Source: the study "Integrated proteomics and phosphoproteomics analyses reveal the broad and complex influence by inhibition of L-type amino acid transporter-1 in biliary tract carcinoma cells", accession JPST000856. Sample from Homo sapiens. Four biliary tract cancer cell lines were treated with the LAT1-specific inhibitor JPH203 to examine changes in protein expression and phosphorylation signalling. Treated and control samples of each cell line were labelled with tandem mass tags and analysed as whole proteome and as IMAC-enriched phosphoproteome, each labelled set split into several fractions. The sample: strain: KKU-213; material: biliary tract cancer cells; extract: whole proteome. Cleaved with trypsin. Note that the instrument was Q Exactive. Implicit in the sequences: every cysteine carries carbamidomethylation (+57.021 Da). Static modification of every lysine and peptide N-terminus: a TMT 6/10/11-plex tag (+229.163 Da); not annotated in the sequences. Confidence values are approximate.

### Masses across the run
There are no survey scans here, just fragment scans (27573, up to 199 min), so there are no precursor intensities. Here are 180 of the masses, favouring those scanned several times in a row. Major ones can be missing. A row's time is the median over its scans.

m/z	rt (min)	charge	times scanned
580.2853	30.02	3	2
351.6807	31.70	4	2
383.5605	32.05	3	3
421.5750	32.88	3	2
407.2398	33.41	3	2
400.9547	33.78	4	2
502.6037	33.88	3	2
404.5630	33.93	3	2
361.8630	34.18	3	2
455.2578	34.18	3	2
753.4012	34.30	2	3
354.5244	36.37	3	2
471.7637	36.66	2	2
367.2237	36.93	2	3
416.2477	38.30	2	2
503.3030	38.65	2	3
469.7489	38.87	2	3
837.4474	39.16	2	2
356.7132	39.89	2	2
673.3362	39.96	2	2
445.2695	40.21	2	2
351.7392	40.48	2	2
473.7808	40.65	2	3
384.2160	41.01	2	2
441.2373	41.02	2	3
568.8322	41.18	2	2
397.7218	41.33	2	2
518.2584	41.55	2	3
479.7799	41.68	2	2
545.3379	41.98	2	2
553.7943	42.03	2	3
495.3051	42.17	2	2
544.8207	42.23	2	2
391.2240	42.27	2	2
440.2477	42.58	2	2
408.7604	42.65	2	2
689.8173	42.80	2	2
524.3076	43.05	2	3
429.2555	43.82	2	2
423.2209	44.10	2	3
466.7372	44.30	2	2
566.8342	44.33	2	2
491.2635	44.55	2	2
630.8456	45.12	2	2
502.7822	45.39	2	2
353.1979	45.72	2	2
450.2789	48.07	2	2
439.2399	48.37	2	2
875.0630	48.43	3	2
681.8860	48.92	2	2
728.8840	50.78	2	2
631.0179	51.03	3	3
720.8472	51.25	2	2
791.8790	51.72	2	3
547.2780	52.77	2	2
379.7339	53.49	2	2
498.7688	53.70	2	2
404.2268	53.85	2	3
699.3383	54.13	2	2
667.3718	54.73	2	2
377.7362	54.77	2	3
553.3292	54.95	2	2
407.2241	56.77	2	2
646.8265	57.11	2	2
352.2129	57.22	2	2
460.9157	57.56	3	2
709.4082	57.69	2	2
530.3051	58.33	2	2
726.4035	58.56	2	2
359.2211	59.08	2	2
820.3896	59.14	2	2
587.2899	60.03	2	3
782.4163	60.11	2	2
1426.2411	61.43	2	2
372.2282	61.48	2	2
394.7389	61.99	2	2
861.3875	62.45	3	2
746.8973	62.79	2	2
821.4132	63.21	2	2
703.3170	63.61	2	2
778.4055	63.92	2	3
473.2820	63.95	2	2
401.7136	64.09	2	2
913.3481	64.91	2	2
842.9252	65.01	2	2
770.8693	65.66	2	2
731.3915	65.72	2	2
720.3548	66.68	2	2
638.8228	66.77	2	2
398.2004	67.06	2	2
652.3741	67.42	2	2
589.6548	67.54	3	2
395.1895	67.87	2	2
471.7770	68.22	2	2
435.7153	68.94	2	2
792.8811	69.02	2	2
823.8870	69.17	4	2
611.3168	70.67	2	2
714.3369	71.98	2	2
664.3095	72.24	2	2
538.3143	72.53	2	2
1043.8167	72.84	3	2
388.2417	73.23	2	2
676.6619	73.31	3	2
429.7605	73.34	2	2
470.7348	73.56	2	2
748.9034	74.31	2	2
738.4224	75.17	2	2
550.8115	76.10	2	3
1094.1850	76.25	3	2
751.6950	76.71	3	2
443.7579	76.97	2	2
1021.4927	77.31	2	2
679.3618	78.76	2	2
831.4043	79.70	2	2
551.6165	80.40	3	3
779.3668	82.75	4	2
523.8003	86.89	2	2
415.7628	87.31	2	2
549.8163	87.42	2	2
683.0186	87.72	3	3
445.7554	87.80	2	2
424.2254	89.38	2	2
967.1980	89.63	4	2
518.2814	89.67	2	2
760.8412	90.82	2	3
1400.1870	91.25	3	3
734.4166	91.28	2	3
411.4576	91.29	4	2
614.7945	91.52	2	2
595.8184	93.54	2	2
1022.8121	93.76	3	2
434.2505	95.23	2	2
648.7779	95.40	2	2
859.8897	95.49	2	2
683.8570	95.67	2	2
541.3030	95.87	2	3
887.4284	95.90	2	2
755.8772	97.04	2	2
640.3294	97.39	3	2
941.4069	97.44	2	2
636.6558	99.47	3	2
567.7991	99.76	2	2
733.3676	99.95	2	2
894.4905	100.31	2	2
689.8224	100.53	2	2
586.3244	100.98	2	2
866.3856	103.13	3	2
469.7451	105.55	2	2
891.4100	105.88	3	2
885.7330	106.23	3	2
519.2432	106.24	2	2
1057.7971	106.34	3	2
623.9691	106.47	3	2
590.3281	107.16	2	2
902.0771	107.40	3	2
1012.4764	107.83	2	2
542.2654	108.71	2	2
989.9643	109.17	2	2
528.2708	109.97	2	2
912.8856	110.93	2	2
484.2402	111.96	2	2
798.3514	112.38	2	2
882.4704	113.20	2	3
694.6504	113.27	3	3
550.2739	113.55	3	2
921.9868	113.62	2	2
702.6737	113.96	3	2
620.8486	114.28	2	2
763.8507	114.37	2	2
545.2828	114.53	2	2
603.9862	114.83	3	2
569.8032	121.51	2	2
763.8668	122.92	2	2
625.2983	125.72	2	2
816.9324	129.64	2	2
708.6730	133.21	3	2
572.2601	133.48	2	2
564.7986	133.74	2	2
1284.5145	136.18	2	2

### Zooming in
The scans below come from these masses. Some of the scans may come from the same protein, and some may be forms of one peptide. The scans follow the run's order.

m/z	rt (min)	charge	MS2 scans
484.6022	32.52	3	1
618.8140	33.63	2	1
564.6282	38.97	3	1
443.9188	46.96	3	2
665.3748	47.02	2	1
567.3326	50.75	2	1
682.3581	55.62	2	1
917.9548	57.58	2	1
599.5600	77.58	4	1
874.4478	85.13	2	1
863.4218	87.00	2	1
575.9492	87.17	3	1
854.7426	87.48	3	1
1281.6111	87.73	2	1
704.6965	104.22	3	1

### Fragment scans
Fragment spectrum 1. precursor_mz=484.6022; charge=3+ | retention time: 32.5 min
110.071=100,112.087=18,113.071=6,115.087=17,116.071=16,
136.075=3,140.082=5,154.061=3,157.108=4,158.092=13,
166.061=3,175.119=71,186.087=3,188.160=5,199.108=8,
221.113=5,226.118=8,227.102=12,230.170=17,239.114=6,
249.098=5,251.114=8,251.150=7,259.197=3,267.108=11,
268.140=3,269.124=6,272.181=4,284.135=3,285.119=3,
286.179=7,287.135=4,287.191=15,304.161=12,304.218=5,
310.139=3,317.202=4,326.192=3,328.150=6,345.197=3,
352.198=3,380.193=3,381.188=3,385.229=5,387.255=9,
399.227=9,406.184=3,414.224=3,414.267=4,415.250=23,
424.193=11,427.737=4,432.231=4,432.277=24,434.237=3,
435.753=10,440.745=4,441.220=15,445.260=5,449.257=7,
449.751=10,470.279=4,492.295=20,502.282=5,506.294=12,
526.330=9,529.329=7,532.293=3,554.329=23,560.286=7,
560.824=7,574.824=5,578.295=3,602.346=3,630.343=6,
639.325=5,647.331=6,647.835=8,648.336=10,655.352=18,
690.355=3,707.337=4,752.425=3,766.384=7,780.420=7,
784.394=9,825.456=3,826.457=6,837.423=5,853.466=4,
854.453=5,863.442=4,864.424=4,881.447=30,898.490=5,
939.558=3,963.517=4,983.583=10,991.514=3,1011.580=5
Annotation: 110.071 [imm H] | 112.087 [imm R-NH3] | 157.108 [y1-H2O+] | 158.092 [y1-NH3+] | 175.119 [y1+] | 199.108 [int(PE-CO)] | 221.113 [y3++] | 227.102 [int(PE)] | 230.170 [tag ion] | 239.114 [int(HE-CO)] | 249.098 [int(HE-H2O)] | 251.150 [int(LH)] | 259.197 [a1+] | 267.108 [int(HE)] | 286.179 [b3++] | 287.135 [y2-NH3+] | 287.191 [b1+] | 304.161 [y2+] | 310.139 [int(PET-H2O)] | 326.192 [b4-NH3++] | 328.150 [int(PET)] | 352.198 [int(TLH)] | 380.193 [int(LHE)] | 387.255 [a2+] | 399.227 [b5++] | 415.250 [b2+] | 424.193 [y3-NH3+] | 440.745 [b6-H2O++] | 441.220 [y3+] | 449.751 [b6++] | 506.294 [b7++] | 554.329 [b3-NH3+] | 574.824 [b8++] | 578.295 [int(PETLH)] | 630.343 [b9-H2O++] | 655.352 [y5+] | 707.337 [int(PETLHE)] | 766.384 [y6-H2O+] | 780.420 [b5-NH3+] | 784.394 [y6+] | 863.442 [y7-H2O+] | 864.424 [y7-NH3+] | 881.447 [y7+] | 898.490 [b6+] | 983.583 [a7+] | 1011.580 [b7+]
Peptide call: GQRPETLHER
ID confidence: 99%
Runners-up: none
From: Sigma intracellular receptor 2 (TMEM97, Q5BJF2)

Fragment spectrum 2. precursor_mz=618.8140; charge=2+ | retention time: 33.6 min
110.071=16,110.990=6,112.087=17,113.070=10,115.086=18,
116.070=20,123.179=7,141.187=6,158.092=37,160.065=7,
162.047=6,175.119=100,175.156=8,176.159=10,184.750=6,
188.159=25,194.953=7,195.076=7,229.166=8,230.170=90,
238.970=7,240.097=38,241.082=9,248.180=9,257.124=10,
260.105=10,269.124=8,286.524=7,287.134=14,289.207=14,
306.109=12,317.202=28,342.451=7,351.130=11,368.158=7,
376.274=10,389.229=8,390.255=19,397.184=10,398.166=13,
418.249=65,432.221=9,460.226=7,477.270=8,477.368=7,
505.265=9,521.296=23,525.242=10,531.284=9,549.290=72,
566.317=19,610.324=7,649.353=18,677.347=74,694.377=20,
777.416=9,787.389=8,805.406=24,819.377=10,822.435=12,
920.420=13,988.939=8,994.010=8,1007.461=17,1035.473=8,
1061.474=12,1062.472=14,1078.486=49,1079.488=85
Annotation: 112.087 [imm R-NH3] | 158.092 [y1-NH3+] | 175.119 [y1+] | 230.170 [tag ion] | 257.124 [int(QQ)] | 260.105 [int(MQ)] | 287.134 [y2-NH3+] | 289.207 [a1+] | 317.202 [b1+] | 390.255 [a2+] | 418.249 [b2+] | 432.221 [y3+] | 521.296 [a3+] | 531.284 [b3-H2O+] | 549.290 [b3+] | 649.353 [a4+] | 677.347 [b4+] | 777.416 [a5+] | 787.389 [b5-H2O+] | 805.406 [b5+] | 819.377 [y6+] | 920.420 [y7+]
Peptide call: STMQQQER
ID confidence: 98%
Runners-up: none
From: RB1-inducible coiled-coil protein 1 (RB1CC1, Q8TDY2)

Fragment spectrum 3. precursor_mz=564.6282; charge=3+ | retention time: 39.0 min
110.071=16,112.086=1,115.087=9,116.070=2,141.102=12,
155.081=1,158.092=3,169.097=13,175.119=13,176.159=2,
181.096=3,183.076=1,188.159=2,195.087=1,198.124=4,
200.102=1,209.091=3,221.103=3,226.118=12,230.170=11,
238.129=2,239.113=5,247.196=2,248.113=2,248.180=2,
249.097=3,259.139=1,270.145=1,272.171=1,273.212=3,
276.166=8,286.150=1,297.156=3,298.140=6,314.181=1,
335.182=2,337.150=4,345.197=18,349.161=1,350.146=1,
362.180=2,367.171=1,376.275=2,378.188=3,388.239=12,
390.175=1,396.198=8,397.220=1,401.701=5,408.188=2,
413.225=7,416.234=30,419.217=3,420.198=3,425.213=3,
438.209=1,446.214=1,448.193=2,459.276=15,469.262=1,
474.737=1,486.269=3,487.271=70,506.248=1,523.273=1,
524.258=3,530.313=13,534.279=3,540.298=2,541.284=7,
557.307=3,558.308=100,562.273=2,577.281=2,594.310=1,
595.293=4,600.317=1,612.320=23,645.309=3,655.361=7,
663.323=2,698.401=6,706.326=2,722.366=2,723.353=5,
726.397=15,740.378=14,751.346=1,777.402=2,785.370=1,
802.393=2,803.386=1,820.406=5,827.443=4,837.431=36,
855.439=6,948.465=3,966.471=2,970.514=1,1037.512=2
Annotation: 110.071 [imm H] | 112.086 [imm R-NH3] | 141.102 [int(AP-CO)] | 158.092 [y1-NH3+] | 169.097 [int(AP)] | 175.119 [y1+] | 198.124 [int(PQ-CO)] | 200.102 [int(QA)] | 221.103 [int(HT-H2O)] | 226.118 [int(PQ)] | 230.170 [tag ion] | 239.113 [int(HT)] | 259.139 [y2-NH3+] | 276.166 [y2+] | 297.156 [int(PQA)] | 298.140 [int(PAE)] | 345.197 [b1+] | 349.161 [int(QHT-H2O)] | 362.180 [y6-NH3++] | 367.171 [int(QHT)] | 388.239 [a2+] | 396.198 [y3-NH3+] | 413.225 [y3+] | 416.234 [b2+] | 419.217 [y7++] | 425.213 [int(PQAQ)] | 438.209 [int(AQHT)] | 459.276 [a3+] | 469.262 [b3-H2O+] | 474.737 [y8-H2O++] | 487.271 [b3+] | 523.273 [y4-H2O+] | 524.258 [y4-NH3+] | 530.313 [a4+] | 540.298 [b4-H2O+] | 541.284 [y4+] | 558.308 [b4+] | 562.273 [int(PQAQH)] | 594.310 [y5-H2O+] | 595.293 [y5-NH3+] | 612.320 [y5+] | 655.361 [b5+] | 663.323 [int(PQAQHT)] | 698.401 [a6+] | 722.366 [y6-H2O+] | 723.353 [y6-NH3+] | 726.397 [b6+] | 740.378 [y6+] | 820.406 [y7-NH3+] | 827.443 [a7+] | 837.431 [y7+] | 855.439 [b7+] | 948.465 [y8-H2O+] | 966.471 [y8+] | 1037.512 [y9+]
Peptide call: DAAAPAEPQAQHTR
ID confidence: 99%
Runners-up: none
From: Wolframin (WFS1, O76024)

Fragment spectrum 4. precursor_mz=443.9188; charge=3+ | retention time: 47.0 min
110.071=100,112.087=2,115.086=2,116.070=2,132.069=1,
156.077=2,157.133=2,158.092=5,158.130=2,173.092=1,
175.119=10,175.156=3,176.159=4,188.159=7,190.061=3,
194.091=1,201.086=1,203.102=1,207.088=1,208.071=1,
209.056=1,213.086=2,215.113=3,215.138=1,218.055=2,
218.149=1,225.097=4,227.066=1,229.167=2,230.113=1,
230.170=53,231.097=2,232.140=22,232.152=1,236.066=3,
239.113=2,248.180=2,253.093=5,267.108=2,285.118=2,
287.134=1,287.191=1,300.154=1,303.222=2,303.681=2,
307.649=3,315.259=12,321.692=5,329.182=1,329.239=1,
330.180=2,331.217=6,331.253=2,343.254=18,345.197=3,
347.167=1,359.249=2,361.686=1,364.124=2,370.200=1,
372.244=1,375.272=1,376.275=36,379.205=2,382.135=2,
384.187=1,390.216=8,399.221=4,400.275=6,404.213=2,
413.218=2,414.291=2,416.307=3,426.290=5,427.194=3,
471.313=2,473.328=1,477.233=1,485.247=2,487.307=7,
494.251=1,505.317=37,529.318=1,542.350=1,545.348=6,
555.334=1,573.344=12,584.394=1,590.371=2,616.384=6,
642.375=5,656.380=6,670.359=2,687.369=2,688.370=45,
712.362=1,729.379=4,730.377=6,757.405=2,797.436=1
Annotation: 110.071 [imm H] | 203.102 [int(TE-CO)] | 213.086 [int(TE-H2O)] | 225.097 [int(DH-CO)] | 230.170 [tag ion] | 231.097 [int(TE)] | 239.113 [int(HE-CO)] | 253.093 [int(DH)] | 267.108 [int(HE)] | 315.259 [a1+] | 321.692 [y3++] | 343.254 [b1+] | 359.249 [y1-NH3+] | 364.124 [int(EDH-H2O)] | 370.200 [y4-H2O++] | 376.275 [y1+] | 379.205 [y4++] | 382.135 [int(EDH)] | 404.213 [b5-H2O++] | 413.218 [b5++] | 416.307 [a2+] | 426.290 [b2-H2O+] | 485.247 [y6-H2O++] | 487.307 [y2-H2O+] | 494.251 [y6++] | 505.317 [y2+] | 545.348 [a3+] | 555.334 [b3-H2O+] | 573.344 [b3+] | 642.375 [y3+] | 670.359 [b4-H2O+] | 688.370 [b4+] | 757.405 [y4+]
Peptide call: ITEDHEK
ID confidence: 99%
Runners-up: none
From: Ribosome production factor 2 homolog (RPF2, Q9H7B2)

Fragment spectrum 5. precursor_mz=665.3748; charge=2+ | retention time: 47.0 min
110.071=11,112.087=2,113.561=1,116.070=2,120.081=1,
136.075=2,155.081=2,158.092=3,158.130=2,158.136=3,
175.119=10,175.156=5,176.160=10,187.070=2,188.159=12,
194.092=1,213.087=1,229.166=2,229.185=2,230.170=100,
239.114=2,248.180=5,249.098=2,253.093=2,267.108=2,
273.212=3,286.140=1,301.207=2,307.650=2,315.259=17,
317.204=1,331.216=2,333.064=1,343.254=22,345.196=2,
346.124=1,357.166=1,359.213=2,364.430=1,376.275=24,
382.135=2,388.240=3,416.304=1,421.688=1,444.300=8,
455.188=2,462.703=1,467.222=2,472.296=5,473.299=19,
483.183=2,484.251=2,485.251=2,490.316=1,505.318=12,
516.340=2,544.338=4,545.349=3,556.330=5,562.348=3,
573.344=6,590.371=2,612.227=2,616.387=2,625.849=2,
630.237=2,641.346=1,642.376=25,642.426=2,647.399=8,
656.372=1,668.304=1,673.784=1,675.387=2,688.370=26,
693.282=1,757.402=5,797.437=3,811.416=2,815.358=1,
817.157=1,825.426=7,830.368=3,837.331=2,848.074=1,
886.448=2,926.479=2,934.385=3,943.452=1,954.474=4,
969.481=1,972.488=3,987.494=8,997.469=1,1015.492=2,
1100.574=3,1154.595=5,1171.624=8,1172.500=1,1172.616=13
Same neutral mass as scan 4, in a different charge state and at about the same time. Recurring here: that scan's b1+, b3+, b4+, y1+, y2+, y3+ and y4+.
Annotation: 110.071 [imm H] | 230.170 [tag ion] | 315.259 [a1+] | 343.254 [b1+] | 346.124 [int(TED)] | 376.275 [y1+] | 382.135 [int(EDH)] | 416.304 [a2+] | 444.300 [b2+] | 483.183 [int(TEDH)] | 505.318 [y2+] | 545.349 [a3+] | 573.344 [b3+] | 642.376 [y3+] | 656.372 [prec-H2O++] | 688.370 [b4+] | 757.402 [y4+] | 797.437 [a5+] | 825.426 [b5+] | 886.448 [y5+] | 926.479 [a6+] | 954.474 [b6+] | 969.481 [y6-H2O+] | 987.494 [y6+]
Peptide call: ITEDHEK
ID confidence: 99%
Runners-up: none
From: Ribosome production factor 2 homolog (RPF2, Q9H7B2)

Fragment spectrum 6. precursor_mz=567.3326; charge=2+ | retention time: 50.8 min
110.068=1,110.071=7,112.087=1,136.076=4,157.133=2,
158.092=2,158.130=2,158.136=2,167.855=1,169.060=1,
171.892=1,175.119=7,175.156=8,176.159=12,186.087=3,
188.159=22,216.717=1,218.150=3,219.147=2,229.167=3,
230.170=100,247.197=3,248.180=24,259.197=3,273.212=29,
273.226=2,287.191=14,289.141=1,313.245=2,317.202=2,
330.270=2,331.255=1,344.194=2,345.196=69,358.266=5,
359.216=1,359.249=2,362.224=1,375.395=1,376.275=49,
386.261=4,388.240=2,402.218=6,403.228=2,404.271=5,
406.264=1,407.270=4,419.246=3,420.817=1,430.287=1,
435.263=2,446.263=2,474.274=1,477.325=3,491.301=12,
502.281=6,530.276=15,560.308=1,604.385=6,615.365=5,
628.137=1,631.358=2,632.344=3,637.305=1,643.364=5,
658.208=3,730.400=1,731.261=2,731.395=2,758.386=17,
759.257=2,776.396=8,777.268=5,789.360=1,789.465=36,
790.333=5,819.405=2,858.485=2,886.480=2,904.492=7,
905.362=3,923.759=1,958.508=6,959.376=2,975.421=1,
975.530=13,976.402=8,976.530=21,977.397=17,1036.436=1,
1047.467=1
Annotation: 186.087 [int(GGA)] | 230.170 [tag ion] | 317.202 [a1+] | 345.196 [b1+] | 358.266 [y1-H2O+] | 359.249 [y1-NH3+] | 376.275 [y1+] | 402.218 [b2+] | 474.274 [y2-NH3+] | 491.301 [y2+] | 502.281 [a4+] | 530.276 [b4+] | 604.385 [y3+] | 615.365 [a5+] | 643.364 [b5+] | 758.386 [b6+] | 789.465 [y6+]
Peptide call: N[Deamidated]GGAIDK
ID confidence: 98%
Runners-up: none
From: UBX domain-containing protein 7 (UBXN7, O94888)

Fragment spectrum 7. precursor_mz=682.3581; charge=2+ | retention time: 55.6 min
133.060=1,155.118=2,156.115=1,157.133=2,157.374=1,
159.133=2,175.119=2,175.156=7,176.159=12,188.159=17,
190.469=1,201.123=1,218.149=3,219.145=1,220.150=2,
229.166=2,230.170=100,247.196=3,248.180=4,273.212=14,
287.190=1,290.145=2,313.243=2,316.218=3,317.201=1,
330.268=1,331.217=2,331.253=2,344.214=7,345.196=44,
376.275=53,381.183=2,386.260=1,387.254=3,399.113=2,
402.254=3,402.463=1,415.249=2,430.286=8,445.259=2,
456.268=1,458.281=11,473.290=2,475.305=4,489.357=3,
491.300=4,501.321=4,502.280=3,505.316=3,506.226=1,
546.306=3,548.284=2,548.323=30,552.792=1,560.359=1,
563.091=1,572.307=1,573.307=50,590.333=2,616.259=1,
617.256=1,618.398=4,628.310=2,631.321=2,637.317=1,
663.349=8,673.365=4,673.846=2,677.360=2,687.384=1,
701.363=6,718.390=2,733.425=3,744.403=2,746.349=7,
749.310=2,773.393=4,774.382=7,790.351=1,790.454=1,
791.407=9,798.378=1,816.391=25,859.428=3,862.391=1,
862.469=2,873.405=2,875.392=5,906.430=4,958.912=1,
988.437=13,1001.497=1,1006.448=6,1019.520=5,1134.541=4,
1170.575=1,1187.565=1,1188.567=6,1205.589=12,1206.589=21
Annotation: 230.170 [tag ion] | 317.201 [a1+] | 345.196 [b1+] | 376.275 [y1+] | 430.286 [a2+] | 458.281 [b2+] | 473.290 [y2-H2O+] | 491.300 [y2+] | 548.323 [y3+] | 573.307 [b3+] | 663.349 [y4+] | 673.365 [a4+] | 673.846 [prec-NH3++] | 701.363 [b4+] | 773.393 [y5-H2O+] | 774.382 [y5-NH3+] | 791.407 [y5+] | 798.378 [b5-H2O+] | 816.391 [b5+] | 873.405 [b6+] | 906.430 [y6+] | 988.437 [b7+] | 1001.497 [y7-H2O+] | 1019.520 [y7+]
Peptide call: DLDQDGDK
ID confidence: 99%
Runners-up: none
From: 45 kDa calcium-binding protein (SDF4, Q9BRK5)

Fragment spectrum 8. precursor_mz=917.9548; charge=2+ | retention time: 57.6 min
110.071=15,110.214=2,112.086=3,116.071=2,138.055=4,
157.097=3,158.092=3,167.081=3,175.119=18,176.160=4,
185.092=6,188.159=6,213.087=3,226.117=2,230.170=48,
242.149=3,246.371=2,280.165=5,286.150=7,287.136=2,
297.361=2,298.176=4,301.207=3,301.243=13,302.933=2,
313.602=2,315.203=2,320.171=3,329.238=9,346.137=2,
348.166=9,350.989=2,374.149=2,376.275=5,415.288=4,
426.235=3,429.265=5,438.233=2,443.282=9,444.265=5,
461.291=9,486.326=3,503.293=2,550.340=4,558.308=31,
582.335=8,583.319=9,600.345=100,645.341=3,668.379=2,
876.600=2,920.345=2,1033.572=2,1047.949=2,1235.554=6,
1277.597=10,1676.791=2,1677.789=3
Annotation: 112.086 [imm R-NH3] | 157.097 [int(PS-CO)] | 158.092 [y1-NH3+] | 167.081 [int(PS-H2O)] | 175.119 [y1+] | 185.092 [int(PS)] | 213.087 [int(DP)] | 230.170 [tag ion] | 242.149 [int(LQ)] | 280.165 [int(PSL-H2O)] | 286.150 [y2-NH3+] | 298.176 [int(PSL)] | 301.243 [a1+] | 329.238 [b1+] | 415.288 [a2+] | 426.235 [int(PSLQ)] | 443.282 [b2+] | 503.293 [y4+] | 558.308 [b3+] | 582.335 [y5-H2O+] | 583.319 [y5-NH3+] | 600.345 [y5+] | 645.341 [b4+] | 1235.554 [b10+] | 1277.597 [y12+]
Peptide call: VNN[Deamidated]STGTSEDPSLQR
ID confidence: 55%
Runners-up: VN[Deamidated]NSTGTSEDPSLQR (confidence 45%)
From: BAR/IMD domain-containing adapter protein 2-like 1 (BAIAP2L1, Q9UHR4)

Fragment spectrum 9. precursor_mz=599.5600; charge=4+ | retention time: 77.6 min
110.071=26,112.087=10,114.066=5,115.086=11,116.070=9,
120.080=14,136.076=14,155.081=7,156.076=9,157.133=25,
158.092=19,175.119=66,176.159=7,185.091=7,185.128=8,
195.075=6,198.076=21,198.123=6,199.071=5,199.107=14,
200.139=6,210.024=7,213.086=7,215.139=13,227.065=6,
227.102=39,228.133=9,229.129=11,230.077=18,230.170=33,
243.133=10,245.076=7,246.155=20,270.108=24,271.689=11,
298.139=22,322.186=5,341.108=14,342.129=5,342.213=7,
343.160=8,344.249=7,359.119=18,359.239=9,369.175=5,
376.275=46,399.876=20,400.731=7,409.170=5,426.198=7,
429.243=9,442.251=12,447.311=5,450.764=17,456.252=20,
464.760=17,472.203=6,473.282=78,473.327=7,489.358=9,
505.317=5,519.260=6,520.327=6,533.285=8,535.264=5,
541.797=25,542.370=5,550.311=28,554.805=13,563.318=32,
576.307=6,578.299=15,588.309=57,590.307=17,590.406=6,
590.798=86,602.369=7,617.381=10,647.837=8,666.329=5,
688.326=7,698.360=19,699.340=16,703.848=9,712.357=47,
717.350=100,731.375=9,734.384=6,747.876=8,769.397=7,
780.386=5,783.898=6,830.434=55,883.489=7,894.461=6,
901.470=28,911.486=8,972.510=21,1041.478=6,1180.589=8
Annotation: 112.087 [imm R-NH3] | 155.081 [int(PG)] | 157.133 [int(AL-CO)] | 158.092 [y1-NH3+] | 175.119 [y1+] | 185.091 [int(DP-CO)] | 185.128 [int(AL)] | 199.107 [int(PE-CO)] | 200.139 [int(NL-CO)] | 213.086 [int(DP)] | 215.139 [int(LE-CO)] | 227.065 [int(ED-H2O)] | 227.102 [int(PE)] | 228.133 [int(NL)] | 229.129 [y2-NH3+] | 230.077 [int(DN)] | 230.170 [tag ion] | 243.133 [int(LE)] | 245.076 [int(ED)] | 246.155 [y2+] | 270.108 [int(PGD)] | 271.689 [b2++] | 298.139 [int(PEA)] | 341.108 [int(EDN-H2O)] | 342.129 [int(DPE)] | 342.213 [y3-NH3+] | 343.160 [int(DNL)] | 359.119 [int(EDN)] | 359.239 [y3+] | 369.175 [int(PEAA)] | 399.876 [b9+++] | 400.731 [b4++] | 429.243 [b5++] | 456.252 [y4-NH3+] | 464.760 [b6++] | 472.203 [int(LEDN)] | 473.282 [y4+] | 533.285 [b8-NH3++] | 541.797 [b8++] | 542.370 [b2+] | 588.309 [y5+] | 590.307 [b9-H2O++] | 590.798 [b9-NH3++] | 647.837 [b10++] | 699.340 [y6-H2O+] | 703.848 [b11-NH3++] | 712.357 [b11++] | 717.350 [y6+] | 747.876 [b12++] | 830.434 [y7+] | 901.470 [y8+] | 911.486 [b6-NH3+] | 972.510 [y9+] | 1180.589 [b9-NH3+]
Peptide call: RREEGAPGDPEAALEDNLAR
ID confidence: 99%
Runners-up: none
From: Mannosyl-oligosaccharide 1,2-alpha-mannosidase IA (MAN1A1, P33908)

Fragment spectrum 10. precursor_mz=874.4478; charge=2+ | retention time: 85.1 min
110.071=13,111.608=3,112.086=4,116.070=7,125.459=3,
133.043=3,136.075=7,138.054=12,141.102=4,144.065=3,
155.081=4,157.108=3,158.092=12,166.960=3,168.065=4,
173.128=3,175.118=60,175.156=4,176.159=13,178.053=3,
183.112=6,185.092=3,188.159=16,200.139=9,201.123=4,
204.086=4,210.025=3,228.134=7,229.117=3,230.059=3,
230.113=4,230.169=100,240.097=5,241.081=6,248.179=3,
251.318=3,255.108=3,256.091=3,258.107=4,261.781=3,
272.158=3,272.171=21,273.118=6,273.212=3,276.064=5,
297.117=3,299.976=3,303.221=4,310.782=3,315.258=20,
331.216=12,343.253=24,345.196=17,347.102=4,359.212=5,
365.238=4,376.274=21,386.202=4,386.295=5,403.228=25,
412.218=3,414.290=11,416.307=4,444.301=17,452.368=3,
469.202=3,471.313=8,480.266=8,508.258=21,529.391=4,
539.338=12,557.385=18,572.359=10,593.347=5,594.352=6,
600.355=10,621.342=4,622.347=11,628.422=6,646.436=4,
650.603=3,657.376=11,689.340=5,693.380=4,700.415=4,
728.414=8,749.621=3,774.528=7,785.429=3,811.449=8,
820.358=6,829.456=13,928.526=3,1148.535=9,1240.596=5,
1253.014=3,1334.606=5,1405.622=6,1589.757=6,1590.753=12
Annotation: 112.086 [imm R-NH3] | 133.043 [imm C(cam)] | 157.108 [y1-H2O+] | 158.092 [y1-NH3+] | 175.118 [y1+] | 230.113 [int(GAT)] | 230.169 [tag ion] | 240.097 [int(AGE-H2O)] | 258.107 [int(AGE)] | 272.158 [int(ATV)] | 273.118 [y2-NH3+] | 315.258 [a1+] | 343.253 [b1+] | 347.102 [int(ACD)] | 386.202 [y3-NH3+] | 386.295 [a2+] | 403.228 [y3+] | 414.290 [b2+] | 471.313 [b3+] | 572.359 [a4+] | 600.355 [b4+] | 657.376 [b5+] | 700.415 [a6+] | 728.414 [b6+] | 811.449 [b7-H2O+] | 820.358 [y7+] | 829.456 [b7+] | 928.526 [b8+] | 1148.535 [y11+] | 1334.606 [y13+] | 1405.622 [y14+]
Peptide call: LAGEGATVAACDLDR
ID confidence: 99%
Runners-up: none
From: (3R)-3-hydroxyacyl-CoA dehydrogenase (HSD17B8, Q92506)

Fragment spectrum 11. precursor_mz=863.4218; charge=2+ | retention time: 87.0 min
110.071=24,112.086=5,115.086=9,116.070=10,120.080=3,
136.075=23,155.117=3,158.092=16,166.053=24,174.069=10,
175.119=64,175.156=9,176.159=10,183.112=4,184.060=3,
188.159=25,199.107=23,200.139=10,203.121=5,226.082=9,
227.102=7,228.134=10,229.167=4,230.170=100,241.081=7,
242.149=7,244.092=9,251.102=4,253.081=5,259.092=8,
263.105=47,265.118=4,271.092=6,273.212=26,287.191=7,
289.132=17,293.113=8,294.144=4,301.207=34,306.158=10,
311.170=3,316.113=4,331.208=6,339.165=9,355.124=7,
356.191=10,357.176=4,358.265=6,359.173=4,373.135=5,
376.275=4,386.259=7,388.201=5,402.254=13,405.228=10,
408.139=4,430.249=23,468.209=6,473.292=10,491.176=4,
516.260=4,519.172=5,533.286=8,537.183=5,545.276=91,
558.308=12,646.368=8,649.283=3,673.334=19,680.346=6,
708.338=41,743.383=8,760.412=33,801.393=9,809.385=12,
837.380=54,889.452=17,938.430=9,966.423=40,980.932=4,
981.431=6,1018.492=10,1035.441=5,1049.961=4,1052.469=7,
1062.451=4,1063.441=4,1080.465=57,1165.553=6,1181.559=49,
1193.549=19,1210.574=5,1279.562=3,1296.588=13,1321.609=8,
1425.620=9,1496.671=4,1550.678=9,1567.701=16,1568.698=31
Annotation: 112.086 [imm R-NH3] | 136.075 [imm Y] | 158.092 [y1-NH3+] | 175.119 [y1+] | 200.139 [int(NL-CO)] | 226.082 [int(EN-H2O)] | 228.134 [int(NL)] | 230.170 [tag ion] | 241.081 [int(EE-H2O)] | 242.149 [int(LQ)] | 244.092 [int(EN)] | 259.092 [int(EE)] | 265.118 [int(YE-CO)] | 273.212 [a1+] | 289.132 [y2-NH3+] | 293.113 [int(YE)] | 301.207 [b1+] | 306.158 [y2+] | 339.165 [int(ENL-H2O)] | 355.124 [int(EEN-H2O)] | 356.191 [int(NLQ)] | 357.176 [int(ENL)] | 359.173 [int(QVM)] | 373.135 [int(EEN)] | 388.201 [y3-NH3+] | 402.254 [a2+] | 405.228 [y3+] | 408.139 [int(EDY)] | 430.249 [b2+] | 516.260 [y4-NH3+] | 533.286 [y4+] | 537.183 [int(EDYE)] | 545.276 [b3+] | 646.368 [y5+] | 680.346 [a4+] | 708.338 [b4+] | 743.383 [y6-NH3+] | 760.412 [y6+] | 809.385 [a5+] | 837.380 [b5+] | 889.452 [y7+] | 938.430 [a6+] | 966.423 [b6+] | 1018.492 [y8+] | 1052.469 [a7+] | 1062.451 [b7-H2O+] | 1063.441 [b7-NH3+] | 1080.465 [b7+] | 1165.553 [a8+] | 1181.559 [y9+] | 1193.549 [b8+] | 1279.562 [y10-NH3+] | 1296.588 [y10+] | 1321.609 [b9+] | 1425.620 [y11+]
Peptide call: AEDYEENLQVMR
ID confidence: 99%
Runners-up: none
From: Kinesin-like protein KIF23 (KIF23, Q02241)

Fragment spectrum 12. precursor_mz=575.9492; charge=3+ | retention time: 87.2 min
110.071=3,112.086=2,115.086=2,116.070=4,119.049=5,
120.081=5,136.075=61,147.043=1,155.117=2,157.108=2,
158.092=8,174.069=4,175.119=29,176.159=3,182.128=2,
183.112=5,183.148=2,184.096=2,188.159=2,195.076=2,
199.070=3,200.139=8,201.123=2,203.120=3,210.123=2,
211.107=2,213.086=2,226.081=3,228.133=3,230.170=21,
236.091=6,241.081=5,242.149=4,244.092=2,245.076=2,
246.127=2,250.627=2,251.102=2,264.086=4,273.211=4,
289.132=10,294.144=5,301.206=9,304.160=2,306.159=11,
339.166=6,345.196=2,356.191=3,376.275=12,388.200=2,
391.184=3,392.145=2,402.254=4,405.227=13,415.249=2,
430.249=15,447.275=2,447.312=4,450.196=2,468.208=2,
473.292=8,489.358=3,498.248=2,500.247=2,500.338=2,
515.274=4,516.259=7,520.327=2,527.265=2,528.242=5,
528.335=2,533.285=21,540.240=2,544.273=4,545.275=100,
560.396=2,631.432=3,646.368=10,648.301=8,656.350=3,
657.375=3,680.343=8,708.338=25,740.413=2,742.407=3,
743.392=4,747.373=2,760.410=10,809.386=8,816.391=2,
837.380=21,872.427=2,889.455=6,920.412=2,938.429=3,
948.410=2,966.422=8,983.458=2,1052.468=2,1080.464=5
Same neutral mass as scan 11, in a different charge state and at about the same time. Recurring here: that scan's b7+, y1+, y2+, y3+, y4+, y5+, y6+ and y7+.
Annotation: 112.086 [imm R-NH3] | 136.075 [imm Y] | 157.108 [y1-H2O+] | 158.092 [y1-NH3+] | 175.119 [y1+] | 200.139 [int(NL-CO)] | 226.081 [int(EN-H2O)] | 228.133 [int(NL)] | 230.170 [tag ion] | 242.149 [int(LQ)] | 244.092 [int(EN)] | 245.076 [int(ED)] | 273.211 [a1+] | 289.132 [y2-NH3+] | 301.206 [b1+] | 306.159 [y2+] | 356.191 [int(NLQ)] | 388.200 [y3-NH3+] | 402.254 [a2+] | 405.227 [y3+] | 430.249 [b2+] | 515.274 [y4-H2O+] | 516.259 [y4-NH3+] | 527.265 [b3-H2O+] | 533.285 [y4+] | 545.275 [b3+] | 646.368 [y5+] | 680.343 [a4+] | 708.338 [b4+] | 743.392 [y6-NH3+] | 760.410 [y6+] | 809.386 [a5+] | 837.380 [b5+] | 872.427 [y7-NH3+] | 889.455 [y7+] | 938.429 [a6+] | 948.410 [b6-H2O+] | 966.422 [b6+] | 1052.468 [a7+] | 1080.464 [b7+]
Peptide call: AEDYEENLQVMR
ID confidence: 99%
Runners-up: none
From: Kinesin-like protein KIF23 (KIF23, Q02241)

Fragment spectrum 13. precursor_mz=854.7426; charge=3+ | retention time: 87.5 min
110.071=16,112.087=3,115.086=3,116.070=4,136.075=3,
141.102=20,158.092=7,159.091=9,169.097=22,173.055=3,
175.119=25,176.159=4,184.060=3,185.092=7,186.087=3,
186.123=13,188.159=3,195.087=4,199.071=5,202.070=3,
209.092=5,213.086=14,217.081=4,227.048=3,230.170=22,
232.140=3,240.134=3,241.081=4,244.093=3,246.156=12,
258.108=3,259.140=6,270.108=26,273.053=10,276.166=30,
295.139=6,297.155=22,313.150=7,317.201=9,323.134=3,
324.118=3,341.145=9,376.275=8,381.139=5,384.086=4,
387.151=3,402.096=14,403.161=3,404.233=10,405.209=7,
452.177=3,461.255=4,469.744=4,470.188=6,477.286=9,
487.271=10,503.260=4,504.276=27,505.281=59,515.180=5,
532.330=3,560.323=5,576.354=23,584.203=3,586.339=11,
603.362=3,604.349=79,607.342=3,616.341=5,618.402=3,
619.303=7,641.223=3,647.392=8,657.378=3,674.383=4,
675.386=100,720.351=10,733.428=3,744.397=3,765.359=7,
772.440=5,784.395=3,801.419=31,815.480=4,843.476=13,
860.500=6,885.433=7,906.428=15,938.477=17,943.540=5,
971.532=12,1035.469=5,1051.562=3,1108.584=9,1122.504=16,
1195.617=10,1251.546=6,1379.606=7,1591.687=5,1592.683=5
Annotation: 112.087 [imm R-NH3] | 141.102 [int(AP-CO)] | 158.092 [y1-NH3+] | 159.091 [imm W] | 169.097 [int(AP)] | 173.055 [int(DG)] | 175.119 [y1+] | 185.092 [int(PD-CO)] | 199.071 [int(ES-H2O)] | 213.086 [int(PD)] | 217.081 [int(ES)] | 230.170 [tag ion] | 240.134 [int(APA)] | 244.093 [int(DGA)] | 258.108 [int(GAE)] | 259.140 [y2-NH3+] | 270.108 [int(PDG)] | 276.166 [y2+] | 297.155 [int(PAQ)] | 317.201 [b1+] | 341.145 [int(QPD)] | 403.161 [int(SEW)] | 404.233 [b2+] | 405.209 [y3+] | 470.188 [int(PDGAE)] | 477.286 [a3+] | 487.271 [b3-H2O+] | 504.276 [y4+] | 505.281 [b3+] | 576.354 [a4+] | 586.339 [b4-H2O+] | 604.349 [b4+] | 619.303 [y5+] | 647.392 [a5+] | 657.378 [b5-H2O+] | 675.386 [b5+] | 720.351 [y6+] | 772.440 [b6+] | 815.480 [a7+] | 843.476 [b7+] | 906.428 [y7+] | 943.540 [a8+] | 971.532 [b8+] | 1035.469 [y8+] | 1051.562 [b9-NH3+] | 1122.504 [y9+] | 1251.546 [y10+] | 1379.606 [y12+] | 1591.687 [y14+] | 1592.683 [y14+ isotope]
Peptide call: SSTVAPAQPDGAESEWTDVETR
ID confidence: 99%
Runners-up: none
From: Kinesin-like protein KIF23 (KIF23, Q02241)

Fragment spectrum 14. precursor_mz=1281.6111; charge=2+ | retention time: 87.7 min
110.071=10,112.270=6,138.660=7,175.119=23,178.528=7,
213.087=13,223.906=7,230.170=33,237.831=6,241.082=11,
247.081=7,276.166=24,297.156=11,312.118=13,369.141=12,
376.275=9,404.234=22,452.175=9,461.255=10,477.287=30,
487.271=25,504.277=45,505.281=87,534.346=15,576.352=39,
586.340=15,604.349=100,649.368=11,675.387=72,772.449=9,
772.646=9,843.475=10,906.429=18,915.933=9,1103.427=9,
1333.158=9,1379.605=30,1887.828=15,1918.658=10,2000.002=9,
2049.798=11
The same neutral mass as scan 13, at another charge and at about the same time. Recurring here: that scan's b4+, b5+, b7+, y1+, y2+, y4+, y7+ and y12+.
Annotation: 175.119 [y1+] | 213.087 [int(PD)] | 230.170 [tag ion] | 276.166 [y2+] | 297.156 [int(PAQ)] | 404.234 [b2+] | 477.287 [a3+] | 487.271 [b3-H2O+] | 504.277 [y4+] | 505.281 [b3+] | 576.352 [a4+] | 586.340 [b4-H2O+] | 604.349 [b4+] | 675.387 [b5+] | 843.475 [b7+] | 906.429 [y7+] | 1379.605 [y12+] | 1887.828 [y17+]
Peptide call: SSTVAPAQPDGAESEWTDVETR
ID confidence: 99%
Runners-up: none
From: Kinesin-like protein KIF23 (KIF23, Q02241)

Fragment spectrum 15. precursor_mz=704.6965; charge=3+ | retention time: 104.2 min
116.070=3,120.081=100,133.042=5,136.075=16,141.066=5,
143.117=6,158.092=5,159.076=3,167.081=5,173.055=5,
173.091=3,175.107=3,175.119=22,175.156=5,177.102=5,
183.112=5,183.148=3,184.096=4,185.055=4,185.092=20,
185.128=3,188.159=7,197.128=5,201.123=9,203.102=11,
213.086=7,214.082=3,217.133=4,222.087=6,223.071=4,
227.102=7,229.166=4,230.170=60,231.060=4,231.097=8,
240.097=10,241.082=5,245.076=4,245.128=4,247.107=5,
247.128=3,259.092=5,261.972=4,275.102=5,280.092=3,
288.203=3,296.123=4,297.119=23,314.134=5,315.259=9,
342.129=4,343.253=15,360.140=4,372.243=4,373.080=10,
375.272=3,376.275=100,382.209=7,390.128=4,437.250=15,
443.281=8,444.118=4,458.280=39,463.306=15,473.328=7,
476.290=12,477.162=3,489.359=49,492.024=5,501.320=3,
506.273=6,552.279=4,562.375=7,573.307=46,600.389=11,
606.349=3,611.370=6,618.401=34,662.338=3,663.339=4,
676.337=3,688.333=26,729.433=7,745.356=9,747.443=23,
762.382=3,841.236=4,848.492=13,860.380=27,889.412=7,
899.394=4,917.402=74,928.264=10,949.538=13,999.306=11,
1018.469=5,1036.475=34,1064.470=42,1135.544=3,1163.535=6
Annotation: none
Peptide call: unassigned

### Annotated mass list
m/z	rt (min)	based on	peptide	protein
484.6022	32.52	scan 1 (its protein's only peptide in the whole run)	GQRPETLHER	TMEM97 (rests on one peptide)
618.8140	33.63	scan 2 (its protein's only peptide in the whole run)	STMQQQER	RB1CC1 (rests on one peptide)
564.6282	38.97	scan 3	DAAAPAEPQAQHTR	WFS1
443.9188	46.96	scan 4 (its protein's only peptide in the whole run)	ITEDHEK	RPF2 (rests on one peptide)
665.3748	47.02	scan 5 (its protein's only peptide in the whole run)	ITEDHEK	RPF2 (rests on one peptide)
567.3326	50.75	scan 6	N[Deamidated]GGAIDK	UBXN7
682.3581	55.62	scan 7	DLDQDGDK	SDF4
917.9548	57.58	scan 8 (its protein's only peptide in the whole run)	VNN[Deamidated]STGTSEDPSLQR (site uncertain)	BAIAP2L1 (rests on one peptide)
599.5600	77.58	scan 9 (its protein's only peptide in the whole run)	RREEGAPGDPEAALEDNLAR	MAN1A1 (rests on one peptide)
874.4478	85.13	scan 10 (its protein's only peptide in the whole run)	LAGEGATVAACDLDR	HSD17B8 (rests on one peptide)
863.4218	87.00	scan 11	AEDYEENLQVMR	KIF23
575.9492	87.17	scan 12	AEDYEENLQVMR	KIF23
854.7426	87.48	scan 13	SSTVAPAQPDGAESEWTDVETR	KIF23
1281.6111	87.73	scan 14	SSTVAPAQPDGAESEWTDVETR	KIF23
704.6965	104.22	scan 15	unknown	-

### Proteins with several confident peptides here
- Scans 11, 12, 13 and 14: 2 peptides of Kinesin-like protein KIF23 (KIF23, Q02241). These scans cover residues 417-428 and 911-932 of its 960 residues.